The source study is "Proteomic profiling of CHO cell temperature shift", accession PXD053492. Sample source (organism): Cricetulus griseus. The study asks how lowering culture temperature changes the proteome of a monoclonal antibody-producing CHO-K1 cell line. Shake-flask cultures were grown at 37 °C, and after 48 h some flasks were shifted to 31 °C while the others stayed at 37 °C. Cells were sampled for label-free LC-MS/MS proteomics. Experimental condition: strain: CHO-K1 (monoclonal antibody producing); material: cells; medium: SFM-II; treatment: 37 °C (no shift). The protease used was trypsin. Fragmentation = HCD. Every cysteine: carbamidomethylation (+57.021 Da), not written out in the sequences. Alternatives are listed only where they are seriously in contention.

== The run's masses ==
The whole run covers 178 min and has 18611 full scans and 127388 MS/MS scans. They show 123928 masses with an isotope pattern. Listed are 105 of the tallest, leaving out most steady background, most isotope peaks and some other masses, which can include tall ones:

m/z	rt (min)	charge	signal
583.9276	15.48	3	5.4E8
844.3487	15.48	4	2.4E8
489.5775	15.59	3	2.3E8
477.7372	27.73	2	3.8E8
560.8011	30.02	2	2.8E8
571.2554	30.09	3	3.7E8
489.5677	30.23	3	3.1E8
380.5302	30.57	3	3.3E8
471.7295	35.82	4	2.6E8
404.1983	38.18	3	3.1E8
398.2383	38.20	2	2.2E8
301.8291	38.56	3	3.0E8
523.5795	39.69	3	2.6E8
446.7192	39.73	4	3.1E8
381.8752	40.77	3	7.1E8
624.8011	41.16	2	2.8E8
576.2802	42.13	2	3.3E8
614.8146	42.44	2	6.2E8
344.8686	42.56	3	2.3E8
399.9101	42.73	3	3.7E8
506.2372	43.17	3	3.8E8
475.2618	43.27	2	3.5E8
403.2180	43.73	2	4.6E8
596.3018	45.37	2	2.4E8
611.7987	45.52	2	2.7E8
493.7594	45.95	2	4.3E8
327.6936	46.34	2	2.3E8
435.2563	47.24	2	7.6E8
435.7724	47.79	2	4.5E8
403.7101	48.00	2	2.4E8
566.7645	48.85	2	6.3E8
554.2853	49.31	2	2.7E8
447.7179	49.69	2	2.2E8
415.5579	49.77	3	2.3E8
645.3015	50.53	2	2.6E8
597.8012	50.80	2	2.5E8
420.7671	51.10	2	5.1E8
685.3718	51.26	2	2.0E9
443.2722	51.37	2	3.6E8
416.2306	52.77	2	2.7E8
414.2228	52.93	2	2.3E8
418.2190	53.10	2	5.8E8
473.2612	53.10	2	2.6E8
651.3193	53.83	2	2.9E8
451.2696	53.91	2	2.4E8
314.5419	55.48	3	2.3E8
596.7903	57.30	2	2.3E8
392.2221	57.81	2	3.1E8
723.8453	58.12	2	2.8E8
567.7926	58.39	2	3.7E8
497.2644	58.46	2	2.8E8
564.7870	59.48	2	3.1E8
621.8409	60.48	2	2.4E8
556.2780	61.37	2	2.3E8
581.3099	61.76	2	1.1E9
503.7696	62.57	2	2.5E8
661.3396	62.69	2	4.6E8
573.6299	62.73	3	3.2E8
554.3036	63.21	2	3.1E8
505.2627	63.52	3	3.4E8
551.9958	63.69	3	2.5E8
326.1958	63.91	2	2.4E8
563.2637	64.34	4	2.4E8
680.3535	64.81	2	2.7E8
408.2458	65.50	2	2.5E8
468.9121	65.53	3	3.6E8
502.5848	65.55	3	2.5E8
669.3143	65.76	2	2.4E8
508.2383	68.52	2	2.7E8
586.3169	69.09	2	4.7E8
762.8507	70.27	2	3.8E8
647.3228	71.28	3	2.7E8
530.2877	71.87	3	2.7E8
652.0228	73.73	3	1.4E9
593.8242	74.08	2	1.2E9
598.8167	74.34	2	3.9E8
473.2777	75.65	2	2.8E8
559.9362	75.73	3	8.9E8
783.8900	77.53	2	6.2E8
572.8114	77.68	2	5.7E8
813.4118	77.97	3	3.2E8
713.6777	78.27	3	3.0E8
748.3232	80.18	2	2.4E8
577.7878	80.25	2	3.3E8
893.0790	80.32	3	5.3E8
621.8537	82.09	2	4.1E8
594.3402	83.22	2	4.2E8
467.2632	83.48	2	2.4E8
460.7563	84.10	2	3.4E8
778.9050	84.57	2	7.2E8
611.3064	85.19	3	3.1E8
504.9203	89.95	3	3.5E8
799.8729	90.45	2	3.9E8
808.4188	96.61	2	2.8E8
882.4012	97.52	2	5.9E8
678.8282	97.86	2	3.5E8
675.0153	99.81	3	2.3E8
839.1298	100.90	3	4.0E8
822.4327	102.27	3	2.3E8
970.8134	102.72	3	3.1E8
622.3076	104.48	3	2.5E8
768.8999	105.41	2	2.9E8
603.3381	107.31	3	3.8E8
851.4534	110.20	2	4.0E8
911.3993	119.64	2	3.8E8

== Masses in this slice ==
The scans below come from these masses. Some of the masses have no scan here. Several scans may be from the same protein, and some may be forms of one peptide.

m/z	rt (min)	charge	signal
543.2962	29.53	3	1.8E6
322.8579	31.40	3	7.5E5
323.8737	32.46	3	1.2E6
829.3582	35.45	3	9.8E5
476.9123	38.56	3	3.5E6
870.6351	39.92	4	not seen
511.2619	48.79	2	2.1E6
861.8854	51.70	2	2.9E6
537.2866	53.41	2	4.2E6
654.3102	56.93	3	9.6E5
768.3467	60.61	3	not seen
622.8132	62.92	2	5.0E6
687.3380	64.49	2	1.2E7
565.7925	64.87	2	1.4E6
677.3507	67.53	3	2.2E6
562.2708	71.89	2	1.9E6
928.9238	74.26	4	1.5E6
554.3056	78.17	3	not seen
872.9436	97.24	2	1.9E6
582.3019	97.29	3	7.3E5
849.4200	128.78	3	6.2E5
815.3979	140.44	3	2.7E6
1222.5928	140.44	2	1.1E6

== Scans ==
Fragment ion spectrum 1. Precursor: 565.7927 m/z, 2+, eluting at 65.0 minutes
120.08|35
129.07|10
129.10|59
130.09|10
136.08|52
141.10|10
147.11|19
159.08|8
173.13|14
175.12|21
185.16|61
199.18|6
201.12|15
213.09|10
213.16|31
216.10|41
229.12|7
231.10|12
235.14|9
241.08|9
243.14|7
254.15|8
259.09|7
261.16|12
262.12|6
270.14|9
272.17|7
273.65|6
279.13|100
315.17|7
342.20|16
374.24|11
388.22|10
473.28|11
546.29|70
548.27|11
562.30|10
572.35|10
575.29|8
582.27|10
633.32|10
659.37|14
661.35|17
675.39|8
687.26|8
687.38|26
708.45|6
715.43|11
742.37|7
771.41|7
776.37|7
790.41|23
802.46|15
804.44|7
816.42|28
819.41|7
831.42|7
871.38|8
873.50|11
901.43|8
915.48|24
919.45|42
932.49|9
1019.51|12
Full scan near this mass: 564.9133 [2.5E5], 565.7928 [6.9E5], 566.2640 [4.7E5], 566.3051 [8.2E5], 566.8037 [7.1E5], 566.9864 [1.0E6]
Assignments: 175.12 = y1+ +R, 473.28 = y4+ +LNA, 572.35 = y5+ +V, 687.38 = y6+ +D, 816.42 = y7+ +E, 915.48 = y8+ +V, 216.10 = b2+ +TN, 315.17 = b3+ +V
Best match: TNVEDVLNAR
Probability: 99%
Not ruled out: none
Protein: Coiled-coil domain-containing protein 43 (Ccdc43, A0A9J7JQA0)

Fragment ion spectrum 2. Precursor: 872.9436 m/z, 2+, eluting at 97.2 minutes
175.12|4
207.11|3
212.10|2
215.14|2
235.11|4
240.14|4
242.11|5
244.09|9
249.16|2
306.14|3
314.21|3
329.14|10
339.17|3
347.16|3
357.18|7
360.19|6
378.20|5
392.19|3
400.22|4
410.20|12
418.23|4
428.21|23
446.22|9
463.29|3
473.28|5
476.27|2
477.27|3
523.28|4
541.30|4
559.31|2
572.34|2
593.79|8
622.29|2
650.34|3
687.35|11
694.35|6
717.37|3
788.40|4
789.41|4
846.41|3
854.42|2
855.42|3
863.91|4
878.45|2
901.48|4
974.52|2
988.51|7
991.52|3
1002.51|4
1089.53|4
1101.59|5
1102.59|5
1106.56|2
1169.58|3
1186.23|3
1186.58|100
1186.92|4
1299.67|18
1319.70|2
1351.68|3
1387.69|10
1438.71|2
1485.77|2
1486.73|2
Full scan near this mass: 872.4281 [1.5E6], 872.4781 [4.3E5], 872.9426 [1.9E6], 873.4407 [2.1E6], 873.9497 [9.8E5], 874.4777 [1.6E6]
Assignments: 175.12 = y1+ +R, 717.37 = y5+, 846.41 = y6+ +E, 1002.51 = y8+ +GV, 1089.53 = y9+ +S, 1186.58 = y10+ +P, 593.79 = y10++, 1299.67 = y11+ +I, 650.34 = y11++, 1485.77 = y13+ +SV, 347.16 = b4+, 446.22 = b5+ +V, 559.31 = b6+ +I, 242.11 = b3-H2O+, 329.14 = b4-H2O+, 428.21 = b5-H2O+, 541.30 = b6-H2O+, 1438.71 = b14-NH3+, 418.23 = a5+, 244.09 = internal-QD, 357.18 = internal-IQD
Best match: STASVIPSGVEWIQDR
Probability: 99%
Not ruled out: none
Protein: Sulfide:quinone oxidoreductase, mitochondrial (Sqor, A0A8C2MSC4)

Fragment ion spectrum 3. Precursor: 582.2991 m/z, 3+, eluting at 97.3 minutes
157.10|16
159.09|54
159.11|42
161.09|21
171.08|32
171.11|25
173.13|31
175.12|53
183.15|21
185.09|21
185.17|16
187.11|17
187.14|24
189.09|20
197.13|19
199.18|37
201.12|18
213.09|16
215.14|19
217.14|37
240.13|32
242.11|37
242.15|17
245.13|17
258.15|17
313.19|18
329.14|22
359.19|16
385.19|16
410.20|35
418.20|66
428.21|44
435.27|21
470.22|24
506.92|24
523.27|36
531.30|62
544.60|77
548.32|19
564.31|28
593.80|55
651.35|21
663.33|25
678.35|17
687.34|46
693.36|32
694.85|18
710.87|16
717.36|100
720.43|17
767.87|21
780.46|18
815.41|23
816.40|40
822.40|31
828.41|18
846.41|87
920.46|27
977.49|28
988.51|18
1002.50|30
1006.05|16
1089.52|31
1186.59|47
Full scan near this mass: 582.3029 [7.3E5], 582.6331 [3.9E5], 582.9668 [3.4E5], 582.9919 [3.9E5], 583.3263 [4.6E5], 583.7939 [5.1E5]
The same neutral mass as scan 2, in a different charge state and at about the same time. Recurring here: scan 2's y1+, y5+, y6+, y8+, y9+, y10+ and y10++.
Assignments: 175.12 = y1+ +R, 418.20 = y3+ +QD, 531.30 = y4+ +I, 717.36 = y5+ +W, 359.19 = y5++, 846.41 = y6+ +E, 1002.50 = y8+ +GV, 1089.52 = y9+ +S, 1186.59 = y10+ +P, 593.80 = y10++, 189.09 = b2+ +ST, 828.41 = y6-H2O+, 171.08 = b2-H2O+, 242.11 = b3-H2O+, 329.14 = b4-H2O+, 428.21 = b5-H2O+, 161.09 = a2+, 157.10 = internal-GV, 159.11 = internal-SV-CO, 185.09 = internal-PS, 187.11 = internal-SV, 240.13 = internal-ASV-H2O, 258.15 = internal-ASV, 470.22 = internal-PSGVE, 159.09 = Imm-W
Best match: STASVIPSGVEWIQDR
Probability: 99%
Not ruled out: none
Protein: Sulfide:quinone oxidoreductase, mitochondrial (Sqor, A0A8C2MSC4)

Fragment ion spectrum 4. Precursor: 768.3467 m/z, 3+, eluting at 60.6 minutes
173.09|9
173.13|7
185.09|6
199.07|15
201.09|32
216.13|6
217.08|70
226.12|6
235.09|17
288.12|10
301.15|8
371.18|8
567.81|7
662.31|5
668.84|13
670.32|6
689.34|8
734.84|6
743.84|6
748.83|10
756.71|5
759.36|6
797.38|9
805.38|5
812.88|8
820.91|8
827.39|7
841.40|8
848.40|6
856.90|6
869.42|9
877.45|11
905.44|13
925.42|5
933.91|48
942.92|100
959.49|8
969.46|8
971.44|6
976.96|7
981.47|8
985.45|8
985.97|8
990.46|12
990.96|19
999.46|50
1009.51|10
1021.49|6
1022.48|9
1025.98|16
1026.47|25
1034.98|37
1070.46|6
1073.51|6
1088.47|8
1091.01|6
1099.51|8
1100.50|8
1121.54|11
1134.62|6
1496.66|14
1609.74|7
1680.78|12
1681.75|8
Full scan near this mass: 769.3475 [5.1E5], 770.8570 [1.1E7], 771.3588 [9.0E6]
Assignments: 235.09 = y2+ +ES, 1088.47 = b9+, 743.84 = b12++ +LRE, 856.90 = b14++ +PE, 942.92 = b16++ +GD, 999.46 = b17++ +L, 1034.98 = b18++ +A, 1099.51 = b19++ +E, 217.08 = y2-H2O+, 288.12 = y3-H2O+, 371.18 = b3-H2O+, 1070.46 = b9-H2O+, 670.32 = b11-H2O++, 734.84 = b12-H2O++, 933.91 = b16-H2O++, 990.46 = b17-H2O++, 990.96 = b17-NH3++, 1025.98 = b18-H2O++, 1026.47 = b18-NH3++, 1091.01 = b19-NH3++, 173.09 = internal-AE-CO, 201.09 = internal-AE, 226.12 = internal-PQ
Best match: EMKPQTEEDLREPEGDLAES
Probability: 90%
Not ruled out: none
Protein: A kinase anchor protein 12 (Akap12, A0A8C2MXL0)

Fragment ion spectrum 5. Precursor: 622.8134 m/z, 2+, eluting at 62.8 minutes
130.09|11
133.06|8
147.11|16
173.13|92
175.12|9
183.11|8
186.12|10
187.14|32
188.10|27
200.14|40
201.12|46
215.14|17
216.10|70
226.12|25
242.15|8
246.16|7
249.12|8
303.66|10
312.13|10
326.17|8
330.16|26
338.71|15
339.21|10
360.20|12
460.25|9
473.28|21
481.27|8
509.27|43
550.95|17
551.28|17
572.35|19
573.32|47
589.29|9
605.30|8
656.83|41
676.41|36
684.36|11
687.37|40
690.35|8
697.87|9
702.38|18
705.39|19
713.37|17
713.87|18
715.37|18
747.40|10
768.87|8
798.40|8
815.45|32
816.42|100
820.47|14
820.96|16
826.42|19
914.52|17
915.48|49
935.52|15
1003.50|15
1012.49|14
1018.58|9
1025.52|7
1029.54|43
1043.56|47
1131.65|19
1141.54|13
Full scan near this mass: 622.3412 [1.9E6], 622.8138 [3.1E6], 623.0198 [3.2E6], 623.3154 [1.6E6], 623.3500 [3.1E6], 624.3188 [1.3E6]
Compared with scan 1, this peptide measures about 114.04 Da heavier. Shared peaks include that scan's y1+, y4+, y5+, y6+, y7+ and y8+.
Assignments: 175.12 = y1+ +R, 246.16 = y2+ +A, 360.20 = y3+ +N, 473.28 = y4+ +L, 572.35 = y5+ +V, 687.37 = y6+ +D, 816.42 = y7+ +E, 915.48 = y8+ +V, 1029.54 = y9+ +N, 216.10 = b2+ +NT, 798.40 = y7-H2O+, 1012.49 = y9-NH3+, 312.13 = b3-H2O+, 188.10 = a2+
Best match: NTNVEDVLNAR
Probability: 99%
Not ruled out: none
Protein: Coiled-coil domain-containing protein 43 (Ccdc43, A0A9J7JQA0)
Likely co-fragmented peptide: TVEVLEPEVTK (2+, m/z 622.34): 147.11 = y1+, 201.12 = b2+, 330.16 = b3+, 573.32 = y5+, 815.45 = y7+, 914.52 = y8+, 1043.56 = y9+

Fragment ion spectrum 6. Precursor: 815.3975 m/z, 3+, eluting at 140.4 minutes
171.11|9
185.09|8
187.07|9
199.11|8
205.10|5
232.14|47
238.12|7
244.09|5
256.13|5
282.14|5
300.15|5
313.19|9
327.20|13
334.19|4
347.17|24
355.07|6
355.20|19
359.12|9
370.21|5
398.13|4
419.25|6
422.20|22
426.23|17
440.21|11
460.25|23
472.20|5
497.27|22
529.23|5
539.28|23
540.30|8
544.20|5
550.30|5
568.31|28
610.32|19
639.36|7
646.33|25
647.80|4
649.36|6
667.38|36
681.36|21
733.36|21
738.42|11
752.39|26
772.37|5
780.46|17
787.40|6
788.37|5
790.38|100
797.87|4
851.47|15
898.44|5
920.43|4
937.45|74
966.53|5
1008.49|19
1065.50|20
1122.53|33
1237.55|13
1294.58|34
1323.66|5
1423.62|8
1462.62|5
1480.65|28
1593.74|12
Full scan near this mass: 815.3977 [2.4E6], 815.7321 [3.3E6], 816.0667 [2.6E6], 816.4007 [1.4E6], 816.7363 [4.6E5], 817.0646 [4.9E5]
Assignments: 232.14 = y2+ +GR, 347.17 = y3+ +D, 460.25 = y4+ +L, 646.33 = y5+ +W, 733.36 = y6+ +S, 790.38 = y7+ +G, 937.45 = y8+ +F, 1008.49 = y9+ +A, 1065.50 = y10+ +G, 1122.53 = y11+ +G, 1237.55 = y12+ +D, 1294.58 = y13+ +G, 647.80 = y13++, 1423.62 = y14+ +E, 1480.65 = y15+ +G, 1593.74 = y16+ +L, 185.09 = b2+ +(ac)-AA, 282.14 = b3+ +P, 440.21 = b5+ +TG, 539.28 = b6+ +V, 610.32 = b7+ +A, 681.36 = b8+ +A, 752.39 = b9+ +A, 772.37 = y7-H2O+, 920.43 = y8-NH3+, 1462.62 = y15-H2O+, 788.37 = y16-H2O++, 422.20 = b5-H2O+, 171.11 = internal-VA, 187.07 = internal-GE, 199.11 = internal-PT, 205.10 = internal-FG, 238.12 = internal-PTG-H2O, 244.09 = internal-GEG, 256.13 = internal-PTG, 300.15 = internal-LGE, 313.19 = internal-VAAA, 355.20 = internal-PTGV, 359.12 = internal-GEGD, 426.23 = internal-PTGVA, 497.27 = internal-PTGVAA
Best match: (ac)-AAPTGVAAAVLGEGDGGAFGSWLDGR
Probability: 99%
Not ruled out: none
Protein: Coiled-coil domain-containing protein 43 (Ccdc43, A0A9J7JQA0)

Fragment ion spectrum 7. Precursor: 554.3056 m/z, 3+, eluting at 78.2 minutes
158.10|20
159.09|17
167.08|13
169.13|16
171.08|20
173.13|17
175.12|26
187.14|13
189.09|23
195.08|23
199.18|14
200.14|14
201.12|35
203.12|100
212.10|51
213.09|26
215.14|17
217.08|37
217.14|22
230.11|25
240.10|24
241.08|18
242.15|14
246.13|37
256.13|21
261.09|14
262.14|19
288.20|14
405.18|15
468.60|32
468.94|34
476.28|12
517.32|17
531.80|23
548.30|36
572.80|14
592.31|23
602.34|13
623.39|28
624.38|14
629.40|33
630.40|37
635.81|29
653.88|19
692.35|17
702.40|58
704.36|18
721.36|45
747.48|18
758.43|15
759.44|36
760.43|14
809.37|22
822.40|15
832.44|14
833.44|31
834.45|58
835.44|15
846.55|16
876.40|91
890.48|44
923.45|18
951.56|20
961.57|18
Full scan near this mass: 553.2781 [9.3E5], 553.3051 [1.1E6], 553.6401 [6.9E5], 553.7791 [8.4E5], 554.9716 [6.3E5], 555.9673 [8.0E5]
Assignments: 187.14 = y3++ +LLK, 951.56 = y8+, 476.28 = y8++, 653.88 = y11++ +NLQ, 702.40 = y12++ +P, 468.60 = y12+++, 531.80 = y9-NH3++, 240.10 = b2-H2O+, 241.08 = b2-NH3+, 635.81 = b11-H2O++, 692.35 = b12-H2O++, 230.11 = a2+, 548.30 = prec-H2O+++, 468.94 = y12+++ isotope
Best match: QEPNLQVDHLNLLK
Probability: 90%
Not ruled out: none
Protein: Nucleobindin-1 (Nucb1, A0A061I451)

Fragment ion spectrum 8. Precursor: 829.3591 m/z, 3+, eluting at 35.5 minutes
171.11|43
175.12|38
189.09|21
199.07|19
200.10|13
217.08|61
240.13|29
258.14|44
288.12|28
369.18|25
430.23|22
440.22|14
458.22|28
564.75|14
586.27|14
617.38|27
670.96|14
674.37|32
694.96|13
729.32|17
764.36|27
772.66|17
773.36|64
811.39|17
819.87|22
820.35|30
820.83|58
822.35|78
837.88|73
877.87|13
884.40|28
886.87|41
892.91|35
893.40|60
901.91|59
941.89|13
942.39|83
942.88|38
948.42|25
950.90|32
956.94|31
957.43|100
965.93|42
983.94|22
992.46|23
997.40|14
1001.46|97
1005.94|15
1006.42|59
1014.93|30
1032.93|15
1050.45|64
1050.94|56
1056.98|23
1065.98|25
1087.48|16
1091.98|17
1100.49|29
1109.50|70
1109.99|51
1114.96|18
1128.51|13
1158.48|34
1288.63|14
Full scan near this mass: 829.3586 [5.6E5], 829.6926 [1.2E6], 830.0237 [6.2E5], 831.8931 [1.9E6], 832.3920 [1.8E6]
Assignments: 175.12 = y1+ +R, 617.38 = y5+, 1128.51 = y10+, 564.75 = y10++, 729.32 = y13++ +AEE, 822.35 = y15++ +GE, 886.87 = y16++ +E, 950.90 = y17++ +Q, 1014.93 = y18++ +Q, 1050.45 = y19++ +A, 1114.96 = y20++ +E, 1158.48 = y21++ +S, 772.66 = y21+++, 171.11 = b2+ +GL, 258.14 = b3+ +S, 458.22 = b5+ +EA, 586.27 = b6+ +Q, 1100.49 = b11+, 1288.63 = y12-H3PO4+, 773.36 = y15-H3PO4++, 837.88 = y16-H3PO4++, 877.87 = y16-H2O++, 901.91 = y17-H3PO4++, 941.89 = y17-H2O++, 942.39 = y17-NH3++, 965.93 = y18-H3PO4++, 1005.94 = y18-H2O++, 1006.42 = y18-NH3++, 1001.46 = y19-H3PO4++, 1065.98 = y20-H3PO4++, 1109.50 = y21-H3PO4++, 240.13 = b3-H2O+, 369.18 = b4-H2O+, 440.22 = b5-H2O+, 430.23 = a5+, 189.09 = internal-SE-CO, 199.07 = internal-SE-H2O, 200.10 = internal-AQ, 217.08 = internal-SE, 288.12 = internal-SEA
Best match: GLSEAQQEGEAEEGATS(ph)DGEKKR
Probability: 80%
Not ruled out: GLSEAQQEGEAEEGAT(ph)SDGEKKR 15%
Protein: A kinase anchor protein 12 (Akap12, A0A8C2MXL0)

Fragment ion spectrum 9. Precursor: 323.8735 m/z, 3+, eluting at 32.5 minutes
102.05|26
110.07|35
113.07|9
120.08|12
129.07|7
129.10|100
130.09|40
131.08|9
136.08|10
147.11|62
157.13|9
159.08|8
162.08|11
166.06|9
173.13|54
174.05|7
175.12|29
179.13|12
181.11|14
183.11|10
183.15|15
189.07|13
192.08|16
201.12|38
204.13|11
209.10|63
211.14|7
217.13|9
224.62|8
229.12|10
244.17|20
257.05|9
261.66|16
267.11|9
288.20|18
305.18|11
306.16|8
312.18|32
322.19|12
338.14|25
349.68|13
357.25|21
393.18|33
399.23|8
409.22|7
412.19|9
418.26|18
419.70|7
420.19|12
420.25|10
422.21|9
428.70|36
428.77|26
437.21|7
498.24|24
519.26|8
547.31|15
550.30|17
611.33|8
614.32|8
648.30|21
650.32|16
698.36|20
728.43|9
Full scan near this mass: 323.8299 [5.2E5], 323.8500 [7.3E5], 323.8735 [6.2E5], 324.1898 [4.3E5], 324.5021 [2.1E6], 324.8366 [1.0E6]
Assignments: 147.11 = y1+ +K, 357.25 = y3+ +PL, 179.13 = y3++, 728.43 = y7+, 428.77 = y8++ +K, 129.10 = y1-H2O+, 130.09 = y1-NH3+, 420.25 = y8-NH3++
Best match: IKVQGSPLK
Probability: 95%
Not ruled out: none
Protein: A kinase anchor protein 12 (Akap12, A0A8C2MXL0)

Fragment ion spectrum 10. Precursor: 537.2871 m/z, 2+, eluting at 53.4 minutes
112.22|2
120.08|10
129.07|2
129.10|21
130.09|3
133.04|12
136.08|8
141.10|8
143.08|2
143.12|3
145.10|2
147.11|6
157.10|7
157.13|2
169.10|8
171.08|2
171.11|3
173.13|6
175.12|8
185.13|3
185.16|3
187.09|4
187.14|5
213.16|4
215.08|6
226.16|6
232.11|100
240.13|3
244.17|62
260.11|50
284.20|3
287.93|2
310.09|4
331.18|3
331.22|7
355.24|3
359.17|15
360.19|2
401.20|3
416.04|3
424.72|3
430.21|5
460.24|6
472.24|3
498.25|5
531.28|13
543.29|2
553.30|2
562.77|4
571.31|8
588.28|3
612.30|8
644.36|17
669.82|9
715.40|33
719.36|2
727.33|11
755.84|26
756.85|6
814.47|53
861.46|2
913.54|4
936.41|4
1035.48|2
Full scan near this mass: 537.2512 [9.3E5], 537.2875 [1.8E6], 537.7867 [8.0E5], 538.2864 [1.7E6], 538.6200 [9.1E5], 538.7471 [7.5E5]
Assignments: 147.11 = y1+ +K, 244.17 = y2+ +P, 460.24 = y4+ +TD, 531.28 = y5+ +A, 644.36 = y6+ +L, 715.40 = y7+ +A, 814.47 = y8+ +V, 913.54 = y9+ +V, 260.11 = b2+ +CV, 359.17 = b3+ +V, 430.21 = b4+ +A, 543.29 = b5+ +L, 129.10 = y1-H2O+, 130.09 = y1-NH3+, 226.16 = y2-H2O+, 133.04 = a1+, 232.11 = a2+, 331.18 = a3+, 143.12 = internal-VA-CO, 157.13 = internal-AL-CO, 171.11 = internal-VA, 185.13 = internal-AL, 284.20 = internal-VAL, 401.20 = internal-LATD
Best match: CVVALATDPK
Probability: 99%
Not ruled out: none
Protein: Dehydrogenase/reductase 1 (Dhrs1, G3HDD0)

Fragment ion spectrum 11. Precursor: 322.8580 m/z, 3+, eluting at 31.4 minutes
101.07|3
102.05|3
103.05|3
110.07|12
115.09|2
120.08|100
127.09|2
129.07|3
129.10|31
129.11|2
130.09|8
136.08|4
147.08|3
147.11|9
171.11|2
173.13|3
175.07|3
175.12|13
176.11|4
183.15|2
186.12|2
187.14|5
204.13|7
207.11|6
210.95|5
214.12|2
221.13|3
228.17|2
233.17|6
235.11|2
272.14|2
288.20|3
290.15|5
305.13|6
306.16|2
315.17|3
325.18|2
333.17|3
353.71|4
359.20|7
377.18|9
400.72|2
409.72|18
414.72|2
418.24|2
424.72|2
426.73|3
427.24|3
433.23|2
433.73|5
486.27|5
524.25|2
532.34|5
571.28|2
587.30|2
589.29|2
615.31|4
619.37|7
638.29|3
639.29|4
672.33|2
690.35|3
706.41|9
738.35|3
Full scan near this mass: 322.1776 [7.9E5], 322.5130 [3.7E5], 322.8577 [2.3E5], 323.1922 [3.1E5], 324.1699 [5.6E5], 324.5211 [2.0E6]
Assignments: 147.11 = y1+ +K, 532.34 = y5+, 619.37 = y6+ +S, 706.41 = y7+ +S, 353.71 = y7++, 427.24 = y8++ +F, 129.10 = y1-H2O+, 130.09 = y1-NH3+, 233.17 = a2+, 120.08 = Imm-F
Best match: LFSSSGLKK
Probability: 99%
Not ruled out: none
Protein: A kinase anchor protein 12 (Akap12, A0A8C2MXL0)

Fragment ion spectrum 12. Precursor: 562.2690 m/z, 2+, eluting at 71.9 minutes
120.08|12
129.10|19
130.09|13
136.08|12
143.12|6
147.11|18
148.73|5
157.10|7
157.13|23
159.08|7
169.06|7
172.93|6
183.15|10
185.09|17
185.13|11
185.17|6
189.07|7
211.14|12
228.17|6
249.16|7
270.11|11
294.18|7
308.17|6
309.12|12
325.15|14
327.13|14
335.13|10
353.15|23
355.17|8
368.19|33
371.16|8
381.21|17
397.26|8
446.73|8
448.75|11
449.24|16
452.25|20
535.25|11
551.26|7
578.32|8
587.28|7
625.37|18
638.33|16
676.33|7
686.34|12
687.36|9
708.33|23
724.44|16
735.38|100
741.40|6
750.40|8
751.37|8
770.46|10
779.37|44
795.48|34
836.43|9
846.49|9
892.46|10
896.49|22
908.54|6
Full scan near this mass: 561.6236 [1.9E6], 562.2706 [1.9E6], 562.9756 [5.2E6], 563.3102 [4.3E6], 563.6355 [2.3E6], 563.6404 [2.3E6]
Assignments: 147.11 = y1+ +K, 294.18 = y2+ +F, 381.21 = y3+ +S, 452.25 = y4+ +A, 638.33 = y5+ +W, 735.38 = y6+ +P, 368.19 = y6++, 836.43 = y7+ +T, 129.10 = y1-H2O+, 130.09 = y1-NH3+, 169.06 = b2-H2O+, 270.11 = b3-H2O+, 371.16 = b4-H2O+, 159.08 = a2+, 355.17 = internal-PWA, 120.08 = Imm-F
Best match: EGTTPWASFK
Probability: 90%
Not ruled out: none
Protein: A kinase anchor protein 12 (Akap12, A0A8C2MXL0)
Likely co-fragmented peptide: HGLPSSEAIAVVEHIK (3+, m/z 562.98): 397.26 = y3+, 625.37 = y5+, 708.33 = b7+, 724.44 = y6+, 779.37 = b8+, 795.48 = y7+

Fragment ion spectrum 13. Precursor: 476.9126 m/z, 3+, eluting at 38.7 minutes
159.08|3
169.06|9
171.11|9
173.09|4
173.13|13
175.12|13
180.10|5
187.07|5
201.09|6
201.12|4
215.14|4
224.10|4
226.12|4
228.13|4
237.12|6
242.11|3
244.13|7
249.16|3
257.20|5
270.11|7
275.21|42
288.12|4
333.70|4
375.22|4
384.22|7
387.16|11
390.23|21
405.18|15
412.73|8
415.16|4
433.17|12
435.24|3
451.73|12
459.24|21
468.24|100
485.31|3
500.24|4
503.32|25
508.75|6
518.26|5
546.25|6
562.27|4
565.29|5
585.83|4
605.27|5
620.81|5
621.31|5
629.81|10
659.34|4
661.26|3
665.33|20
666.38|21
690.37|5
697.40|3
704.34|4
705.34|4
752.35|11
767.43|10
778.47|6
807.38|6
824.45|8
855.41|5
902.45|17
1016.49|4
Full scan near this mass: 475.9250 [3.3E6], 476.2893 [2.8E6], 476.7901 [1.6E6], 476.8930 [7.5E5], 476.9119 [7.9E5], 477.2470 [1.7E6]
Assignments: 175.12 = y1+ +R, 562.27 = y4+ +NCI, 690.37 = y5+ +K, 902.45 = y7+ +PD, 451.73 = y7++, 1016.49 = y8+ +N, 508.75 = y8++, 565.29 = y9++ +L, 629.81 = y10++ +E, 665.33 = y11++ +A, 171.11 = b2+ +VA, 500.24 = y8-NH3++, 620.81 = y10-H2O++, 621.31 = y10-H2O++ isotope
Best match: VAELNPDKNCIR
Probability: 99%
Not ruled out: none
Protein: Sulfide:quinone oxidoreductase, mitochondrial (Sqor, A0A8C2MSC4)

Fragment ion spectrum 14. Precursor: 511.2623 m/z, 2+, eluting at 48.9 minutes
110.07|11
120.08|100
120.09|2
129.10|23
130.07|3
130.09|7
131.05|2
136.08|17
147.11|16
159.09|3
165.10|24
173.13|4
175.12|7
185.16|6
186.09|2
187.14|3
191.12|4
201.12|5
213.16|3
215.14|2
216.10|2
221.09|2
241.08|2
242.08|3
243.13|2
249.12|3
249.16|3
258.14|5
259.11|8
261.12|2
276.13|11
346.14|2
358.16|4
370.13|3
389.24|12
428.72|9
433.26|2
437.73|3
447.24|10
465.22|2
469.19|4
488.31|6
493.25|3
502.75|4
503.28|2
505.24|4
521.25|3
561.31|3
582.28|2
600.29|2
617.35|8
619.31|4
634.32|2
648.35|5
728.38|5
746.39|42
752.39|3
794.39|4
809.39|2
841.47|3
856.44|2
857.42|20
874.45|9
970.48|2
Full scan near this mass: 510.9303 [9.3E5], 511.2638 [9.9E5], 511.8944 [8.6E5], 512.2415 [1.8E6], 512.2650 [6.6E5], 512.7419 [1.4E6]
Assignments: 147.11 = y1+ +K, 389.24 = y3+ +LE, 488.31 = y4+ +V, 617.35 = y5+ +E, 746.39 = y6+ +E, 874.45 = y7+ +Q, 437.73 = y7++, 276.13 = b2+ +FQ, 129.10 = y1-H2O+, 130.09 = y1-NH3+, 258.14 = y2-H2O+, 728.38 = y6-H2O+, 856.44 = y7-H2O+, 857.42 = y7-NH3+, 428.72 = y7-H2O++, 259.11 = b2-NH3+, 502.75 = prec-NH3++, 185.16 = internal-VL-CO, 213.16 = internal-VL, 215.14 = internal-LE-CO, 243.13 = internal-LE, 358.16 = internal-EEV, 120.08 = Imm-F
Best match: FQEEVLEK
Probability: 99%
Not ruled out: none
Protein: Activating signal cointegrator 1 complex subunit 1 (Ascc1, A0A9J7F137)

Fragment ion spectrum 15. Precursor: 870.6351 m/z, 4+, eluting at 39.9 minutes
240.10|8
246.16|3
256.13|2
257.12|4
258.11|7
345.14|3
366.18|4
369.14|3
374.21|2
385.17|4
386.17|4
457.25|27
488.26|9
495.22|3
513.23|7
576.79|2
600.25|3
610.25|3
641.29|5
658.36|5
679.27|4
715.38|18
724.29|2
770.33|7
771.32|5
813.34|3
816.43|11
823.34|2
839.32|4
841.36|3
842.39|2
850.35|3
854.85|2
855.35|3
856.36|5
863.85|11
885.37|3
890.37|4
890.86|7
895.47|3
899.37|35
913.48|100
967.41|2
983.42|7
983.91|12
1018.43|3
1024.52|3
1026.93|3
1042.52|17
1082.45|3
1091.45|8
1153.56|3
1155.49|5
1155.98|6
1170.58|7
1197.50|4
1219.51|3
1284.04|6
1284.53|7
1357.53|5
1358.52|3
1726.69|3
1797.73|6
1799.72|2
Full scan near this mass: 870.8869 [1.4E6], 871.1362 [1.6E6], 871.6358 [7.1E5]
Assignments: 246.16 = y2+ +AR, 374.21 = y3+ +Q, 488.26 = y4+ +N, 658.36 = y6+ +GI, 715.38 = y7+ +G, 816.43 = y8+ +T, 913.48 = y9+ +P, 457.25 = y9++, 1042.52 = y10+ +E, 1170.58 = y11+ +Q, 366.18 = b3+ +VHE, 495.22 = b4+ +E, 610.25 = b5+ +D, 724.29 = b6+ +N, 839.32 = b7+ +D, 967.41 = b8+ +K, 1197.50 = b10+ +TE, 1357.53 = b11+ +C, 679.27 = b11++, 771.32 = b13++ +PS, 1726.69 = b15+ +GQ, 863.85 = b15++, 1797.73 = b16+ +A, 899.37 = b16++, 983.42 = b18++ +PA, 1026.93 = b19++ +S, 1091.45 = b20++ +E, 1155.49 = b21++ +Q, 1219.51 = b22++ +Q, 813.34 = b22+++, 1284.04 = b23++ +E, 856.36 = b23+++, 895.47 = y9-H2O+, 1024.52 = y10-H2O+, 1153.56 = y11-NH3+, 576.79 = y11-H2O++, 854.85 = b15-H2O++, 855.35 = b15-NH3++, 890.37 = b16-H2O++, 890.86 = b16-NH3++, 1018.43 = b19-NH3++, 1082.45 = b20-H2O++, 240.10 = internal-EQ-H2O, 256.13 = internal-PAS, 257.12 = internal-QQ, 258.11 = internal-EQ, 345.14 = internal-SEQ, 385.17 = internal-PASE, 386.17 = internal-EQQ, 513.23 = internal-PASEQ, 641.29 = internal-PASEQQ, 983.91 = b18++ isotope
Best match: VHEEDNDKTECPSGQAPASEQQEPTGGINQAR
Probability: 99%
Not ruled out: none
Protein: A kinase anchor protein 12 (Akap12, A0A8C2MXL0)

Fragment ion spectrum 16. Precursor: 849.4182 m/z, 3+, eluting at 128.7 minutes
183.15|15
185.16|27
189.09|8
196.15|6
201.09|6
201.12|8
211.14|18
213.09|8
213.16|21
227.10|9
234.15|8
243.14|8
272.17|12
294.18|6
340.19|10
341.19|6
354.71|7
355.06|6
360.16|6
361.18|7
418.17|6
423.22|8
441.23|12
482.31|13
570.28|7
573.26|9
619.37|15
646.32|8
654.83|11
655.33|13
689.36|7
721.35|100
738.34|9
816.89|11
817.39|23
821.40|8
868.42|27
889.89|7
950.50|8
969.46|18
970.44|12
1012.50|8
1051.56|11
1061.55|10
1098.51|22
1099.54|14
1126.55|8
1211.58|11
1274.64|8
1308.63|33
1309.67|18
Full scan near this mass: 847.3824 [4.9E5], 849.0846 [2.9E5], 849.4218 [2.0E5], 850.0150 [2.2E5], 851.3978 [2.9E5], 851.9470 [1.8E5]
Assignments: 234.15 = y2+ +SK, 721.35 = y6+, 361.18 = y6++, 868.42 = y7+ +F, 969.46 = y8+ +T, 1098.51 = y9+ +E, 1211.58 = y10+ +L, 1308.63 = y11+ +P, 654.83 = y11++, 213.16 = b2+ +VI, 950.50 = b8+, 646.32 = y11-NH3++, 185.16 = a2+, 183.15 = internal-PL-CO, 201.09 = internal-AE, 211.14 = internal-PL, 227.10 = internal-EP, 243.14 = internal-LE, 340.19 = internal-EPL, 360.16 = internal-PFD, 441.23 = internal-PLET, 655.33 = y11++ isotope
Best match: VILAEFNYSAEPLETFPFDQSK as its M+1 isotope
Probability: 90%
Not ruled out: none
Protein: Sulfide:quinone oxidoreductase, mitochondrial (Sqor, A0A8C2MSC4)

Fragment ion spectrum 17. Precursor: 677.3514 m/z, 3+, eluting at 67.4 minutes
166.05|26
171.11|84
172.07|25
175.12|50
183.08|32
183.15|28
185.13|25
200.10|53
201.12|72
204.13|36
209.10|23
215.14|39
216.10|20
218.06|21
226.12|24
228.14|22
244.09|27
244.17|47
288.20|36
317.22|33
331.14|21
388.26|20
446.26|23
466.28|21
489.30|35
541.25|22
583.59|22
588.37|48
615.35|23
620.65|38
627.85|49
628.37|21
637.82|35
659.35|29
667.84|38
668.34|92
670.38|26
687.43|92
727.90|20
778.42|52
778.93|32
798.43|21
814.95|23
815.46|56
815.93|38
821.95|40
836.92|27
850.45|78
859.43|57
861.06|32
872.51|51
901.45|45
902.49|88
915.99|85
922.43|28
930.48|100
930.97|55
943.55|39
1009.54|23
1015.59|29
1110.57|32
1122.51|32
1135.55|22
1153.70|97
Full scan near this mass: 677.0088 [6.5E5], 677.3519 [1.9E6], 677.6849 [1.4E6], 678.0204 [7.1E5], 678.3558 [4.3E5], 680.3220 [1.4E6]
Assignments: 204.13 = y2+ +GK, 317.22 = y3+ +L, 388.26 = y4+ +A, 489.30 = y5+ +T, 588.37 = y6+ +V, 687.43 = y7+ +V, 872.51 = y9+ +GQ, 943.55 = y10+ +A, 1153.70 = y12+ +PI, 821.95 = y16++, 850.45 = y17++ +G, 930.48 = y18++ +C, 620.65 = y18+++, 171.11 = b2+ +GL, 331.14 = b3+ +C
Best match: GLCGSCNKPIAGQVVTALGK
Probability: 99%
Not ruled out: none
Protein: Transforming growth factor beta-1-induced transcript 1 protein (Tgfb1i1, A0A9J7JHA0)

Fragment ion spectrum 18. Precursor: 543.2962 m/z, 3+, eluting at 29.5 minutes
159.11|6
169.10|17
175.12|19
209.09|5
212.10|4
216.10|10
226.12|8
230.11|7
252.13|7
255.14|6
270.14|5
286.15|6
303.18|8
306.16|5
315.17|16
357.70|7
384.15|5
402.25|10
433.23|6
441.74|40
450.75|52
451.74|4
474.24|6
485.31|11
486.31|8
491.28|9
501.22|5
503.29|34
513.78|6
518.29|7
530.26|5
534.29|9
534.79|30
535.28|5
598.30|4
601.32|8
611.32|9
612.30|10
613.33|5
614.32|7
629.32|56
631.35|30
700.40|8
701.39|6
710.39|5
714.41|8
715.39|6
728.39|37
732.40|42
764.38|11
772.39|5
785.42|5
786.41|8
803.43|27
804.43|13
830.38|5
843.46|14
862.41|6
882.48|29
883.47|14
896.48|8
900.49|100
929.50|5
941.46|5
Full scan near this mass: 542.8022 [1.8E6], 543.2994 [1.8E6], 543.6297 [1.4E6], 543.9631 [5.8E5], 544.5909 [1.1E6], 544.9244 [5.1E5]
Assignments: 175.12 = y1+ +R, 303.18 = y2+ +Q, 402.25 = y3+ +V, 503.29 = y4+ +T, 631.35 = y5+ +Q, 732.40 = y6+ +T, 803.43 = y7+ +A, 900.49 = y8+ +P, 450.75 = y8++, 629.32 = b6+, 315.17 = b6++, 728.39 = b7+ +V, 896.48 = b9+ +PA, 286.15 = y2-NH3+, 614.32 = y5-NH3+, 357.70 = y6-H2O++, 785.42 = y7-H2O+, 786.41 = y7-NH3+, 882.48 = y8-H2O+, 883.47 = y8-NH3+, 441.74 = y8-H2O++, 491.28 = y9-H2O++, 611.32 = b6-H2O+, 306.16 = b6-H2O++, 710.39 = b7-H2O+, 700.40 = a7+, 169.10 = internal-PA, 212.10 = internal-TQ-H2O, 216.10 = internal-SQ, 230.11 = internal-TQ, 252.13 = internal-PAT-H2O, 270.14 = internal-PAT
Best match: VKGESQVPATQTVQR
Probability: 99%
Not ruled out: none
Protein: A kinase anchor protein 12 (Akap12, A0A8C2MXL0)

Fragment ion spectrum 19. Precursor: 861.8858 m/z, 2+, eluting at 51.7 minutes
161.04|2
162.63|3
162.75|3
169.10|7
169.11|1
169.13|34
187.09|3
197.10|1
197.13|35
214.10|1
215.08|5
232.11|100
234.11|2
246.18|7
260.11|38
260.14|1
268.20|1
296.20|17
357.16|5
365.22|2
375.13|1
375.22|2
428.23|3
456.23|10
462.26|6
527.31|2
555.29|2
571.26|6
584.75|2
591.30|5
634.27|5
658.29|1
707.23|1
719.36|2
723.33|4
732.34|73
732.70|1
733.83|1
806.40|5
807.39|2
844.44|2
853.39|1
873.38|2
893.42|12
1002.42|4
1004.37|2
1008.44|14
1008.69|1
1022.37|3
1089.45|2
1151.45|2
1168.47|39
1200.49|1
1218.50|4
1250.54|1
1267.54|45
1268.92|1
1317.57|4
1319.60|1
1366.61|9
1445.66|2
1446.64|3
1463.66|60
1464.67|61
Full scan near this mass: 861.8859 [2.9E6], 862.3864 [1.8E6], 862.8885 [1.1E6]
Assignments: 246.18 = y2+ +VK, 375.22 = y3+ +E, 462.26 = y4+ +S, 591.30 = y5+ +E, 719.36 = y6+ +Q, 893.42 = y8+ +SS, 1008.44 = y9+ +D, 1168.47 = y10+ +C, 584.75 = y10++, 1267.54 = y11+ +V, 634.27 = y11++, 1366.61 = y12+ +V, 1463.66 = y13+ +P, 732.34 = y13++, 260.11 = b2+ +CV, 357.16 = b3+ +P, 456.23 = b4+ +V, 555.29 = b5+ +V, 1151.45 = y10-NH3+, 1445.66 = y13-H2O+, 1446.64 = y13-NH3+, 723.33 = y13-H2O++, 232.11 = a2+, 428.23 = a4+, 169.13 = internal-VP-CO, 197.13 = internal-VP, 296.20 = internal-VPV, 375.13 = internal-VCD, 571.26 = internal-PVVCD, 658.29 = internal-PVVCDS, 1464.67 = y13+ isotope
Best match: CVPVVCDSSQESEVK
Probability: 99%
Not ruled out: none
Protein: Dehydrogenase/reductase 1 (Dhrs1, G3HDD0)

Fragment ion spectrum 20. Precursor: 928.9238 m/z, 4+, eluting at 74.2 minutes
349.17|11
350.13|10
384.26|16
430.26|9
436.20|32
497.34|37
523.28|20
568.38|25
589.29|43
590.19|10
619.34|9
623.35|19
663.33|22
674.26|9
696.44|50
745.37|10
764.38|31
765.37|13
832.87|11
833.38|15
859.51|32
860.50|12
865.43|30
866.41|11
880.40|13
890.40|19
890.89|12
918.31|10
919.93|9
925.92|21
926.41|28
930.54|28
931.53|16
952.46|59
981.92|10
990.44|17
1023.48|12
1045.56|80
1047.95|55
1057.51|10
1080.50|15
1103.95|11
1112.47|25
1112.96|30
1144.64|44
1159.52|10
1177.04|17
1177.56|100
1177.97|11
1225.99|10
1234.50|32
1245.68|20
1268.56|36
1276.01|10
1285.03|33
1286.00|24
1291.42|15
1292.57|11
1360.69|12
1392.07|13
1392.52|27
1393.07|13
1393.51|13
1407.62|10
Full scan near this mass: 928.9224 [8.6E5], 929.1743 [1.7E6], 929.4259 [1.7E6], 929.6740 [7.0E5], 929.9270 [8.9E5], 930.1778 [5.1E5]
Assignments: 349.17 = y3+ +SDK, 436.20 = y4+ +S, 663.33 = y6+ +NI, 764.38 = y7+ +T, 865.43 = y8+ +T, 952.46 = y9+ +S, 1023.48 = y10+ +A, 1080.50 = y11+ +G, 1177.56 = y12+ +P, 589.29 = y12++, 1407.62 = y14+ +DD, 832.87 = y16++ +EK, 890.40 = y17++ +D, 925.92 = y18++ +A, 990.44 = y19++ +E, 1047.95 = y20++ +D, 1112.47 = y21++ +E, 1234.50 = y23++ +DE, 1285.03 = y24++ +T, 1392.07 = y26++ +DV, 384.26 = b4+, 497.34 = b5+ +L, 568.38 = b6+ +A, 696.44 = b7+ +Q, 859.51 = b8+ +Y, 430.26 = b8++, 930.54 = b9+ +A, 1045.56 = b10+ +D, 523.28 = b10++, 1144.64 = b11+ +V, 1245.68 = b12+ +T, 623.35 = b12++, 1360.69 = b13+ +D, 745.37 = b14++ +E, 1268.56 = b23++, 981.92 = y19-NH3++, 1103.95 = y21-NH3++, 1225.99 = y23-NH3++, 1276.01 = y24-H2O++, 350.13 = internal-YAD, 833.38 = y16++ isotope, 926.41 = y18++ isotope
Best match: KAALLAQYADVTDEEDEADEKDDPGASTTNISSDK
Probability: 99%
Not ruled out: none
Protein: Coiled-coil domain-containing protein 43 (Ccdc43, A0A9J7JQA0)

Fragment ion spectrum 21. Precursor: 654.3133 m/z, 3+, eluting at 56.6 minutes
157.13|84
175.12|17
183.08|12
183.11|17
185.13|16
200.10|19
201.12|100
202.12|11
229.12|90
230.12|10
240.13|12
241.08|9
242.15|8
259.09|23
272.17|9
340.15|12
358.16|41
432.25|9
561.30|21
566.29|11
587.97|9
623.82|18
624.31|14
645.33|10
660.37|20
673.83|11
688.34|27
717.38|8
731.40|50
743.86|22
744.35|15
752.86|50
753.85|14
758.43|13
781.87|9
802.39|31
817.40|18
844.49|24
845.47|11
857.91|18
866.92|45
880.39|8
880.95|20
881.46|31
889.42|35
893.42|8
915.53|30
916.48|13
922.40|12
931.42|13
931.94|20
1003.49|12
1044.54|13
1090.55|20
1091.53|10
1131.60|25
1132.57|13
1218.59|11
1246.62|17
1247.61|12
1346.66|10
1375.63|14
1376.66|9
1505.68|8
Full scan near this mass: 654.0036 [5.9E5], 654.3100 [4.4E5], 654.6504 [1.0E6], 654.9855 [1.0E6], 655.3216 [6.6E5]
Assignments: 175.12 = y1+ +R, 432.25 = y3+ +KE, 561.30 = y4+ +E, 660.37 = y5+ +V, 731.40 = y6+ +A, 844.49 = y7+ +L, 915.53 = y8+ +A, 1131.60 = y10+ +SE, 1246.62 = y11+ +D, 623.82 = y11++, 688.34 = y12++ +E, 752.86 = y13++ +E, 802.39 = y14++ +V, 866.92 = y15++ +E, 229.12 = b2+ +VE, 358.16 = b3+ +E, 743.86 = y13-H2O++, 744.35 = y13-NH3++, 857.91 = y15-H2O++, 340.15 = b3-H2O+, 201.12 = a2+, 157.13 = internal-AL-CO, 185.13 = internal-AL, 241.08 = internal-EE-H2O, 259.09 = internal-EE, 202.12 = a2+ isotope
Best match: VEEVEEDSEALAVEKER
Probability: 99%
Not ruled out: none
Protein: A kinase anchor protein 12 (Akap12, A0A8C2MXL0)

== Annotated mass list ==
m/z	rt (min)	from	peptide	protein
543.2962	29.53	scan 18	VKGESQVPATQTVQR	Akap12
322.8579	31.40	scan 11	LFSSSGLKK	Akap12
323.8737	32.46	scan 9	IKVQGSPLK	Akap12
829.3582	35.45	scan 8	GLSEAQQEGEAEEGATS(ph)DGEKKR (site uncertain)	Akap12
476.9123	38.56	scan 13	VAELNPDKNCIR	Sqor
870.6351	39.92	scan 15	VHEEDNDKTECPSGQAPASEQQEPTGGINQAR	Akap12
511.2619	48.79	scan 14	FQEEVLEK	Ascc1
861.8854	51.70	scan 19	CVPVVCDSSQESEVK	Dhrs1
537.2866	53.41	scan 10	CVVALATDPK	Dhrs1
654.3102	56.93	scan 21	VEEVEEDSEALAVEKER	Akap12
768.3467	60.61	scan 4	EMKPQTEEDLREPEGDLAES	Akap12
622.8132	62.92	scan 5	NTNVEDVLNAR	Ccdc43
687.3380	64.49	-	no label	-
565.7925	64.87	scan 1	TNVEDVLNAR	Ccdc43
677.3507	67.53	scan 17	GLCGSCNKPIAGQVVTALGK	Tgfb1i1
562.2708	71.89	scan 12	EGTTPWASFK	Akap12
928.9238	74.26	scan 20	KAALLAQYADVTDEEDEADEKDDPGASTTNISSDK	Ccdc43
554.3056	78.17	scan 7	QEPNLQVDHLNLLK	Nucb1
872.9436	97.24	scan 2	STASVIPSGVEWIQDR	Sqor
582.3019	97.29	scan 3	STASVIPSGVEWIQDR	Sqor
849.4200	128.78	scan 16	VILAEFNYSAEPLETFPFDQSK as its M+1 isotope	Sqor
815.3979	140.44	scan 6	(ac)-AAPTGVAAAVLGEGDGGAFGSWLDGR	Ccdc43
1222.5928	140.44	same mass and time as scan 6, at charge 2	(ac)-AAPTGVAAAVLGEGDGGAFGSWLDGR	Ccdc43

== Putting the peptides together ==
- Scans 1, 5, 6 and 20: 4 peptides of Coiled-coil domain-containing protein 43 (Ccdc43, A0A9J7JQA0). These scans cover residues 2-27, 126-160 and 165-175 of its 222 residues.
- Scans 2, 3, 13 and 16: 3 peptides of Sulfide:quinone oxidoreductase, mitochondrial (Sqor, A0A8C2MSC4). These scans cover residues 103-130 and 389-410 of its 451 residues.
- Scans 4, 8, 9, 11, 12, 15, 18 and 21: 8 peptides of A kinase anchor protein 12 (Akap12, A0A8C2MXL0). These scans cover residues 323-354, 493-501, 503-511, 567-599, 1030-1044, 1053-1069 and 1705-1724 of its 1724 residues.
- Scans 10 and 19: 2 peptides of Dehydrogenase/reductase 1 (Dhrs1, G3HDD0). These scans cover residues 58-72 and 235-244 of its 313 residues.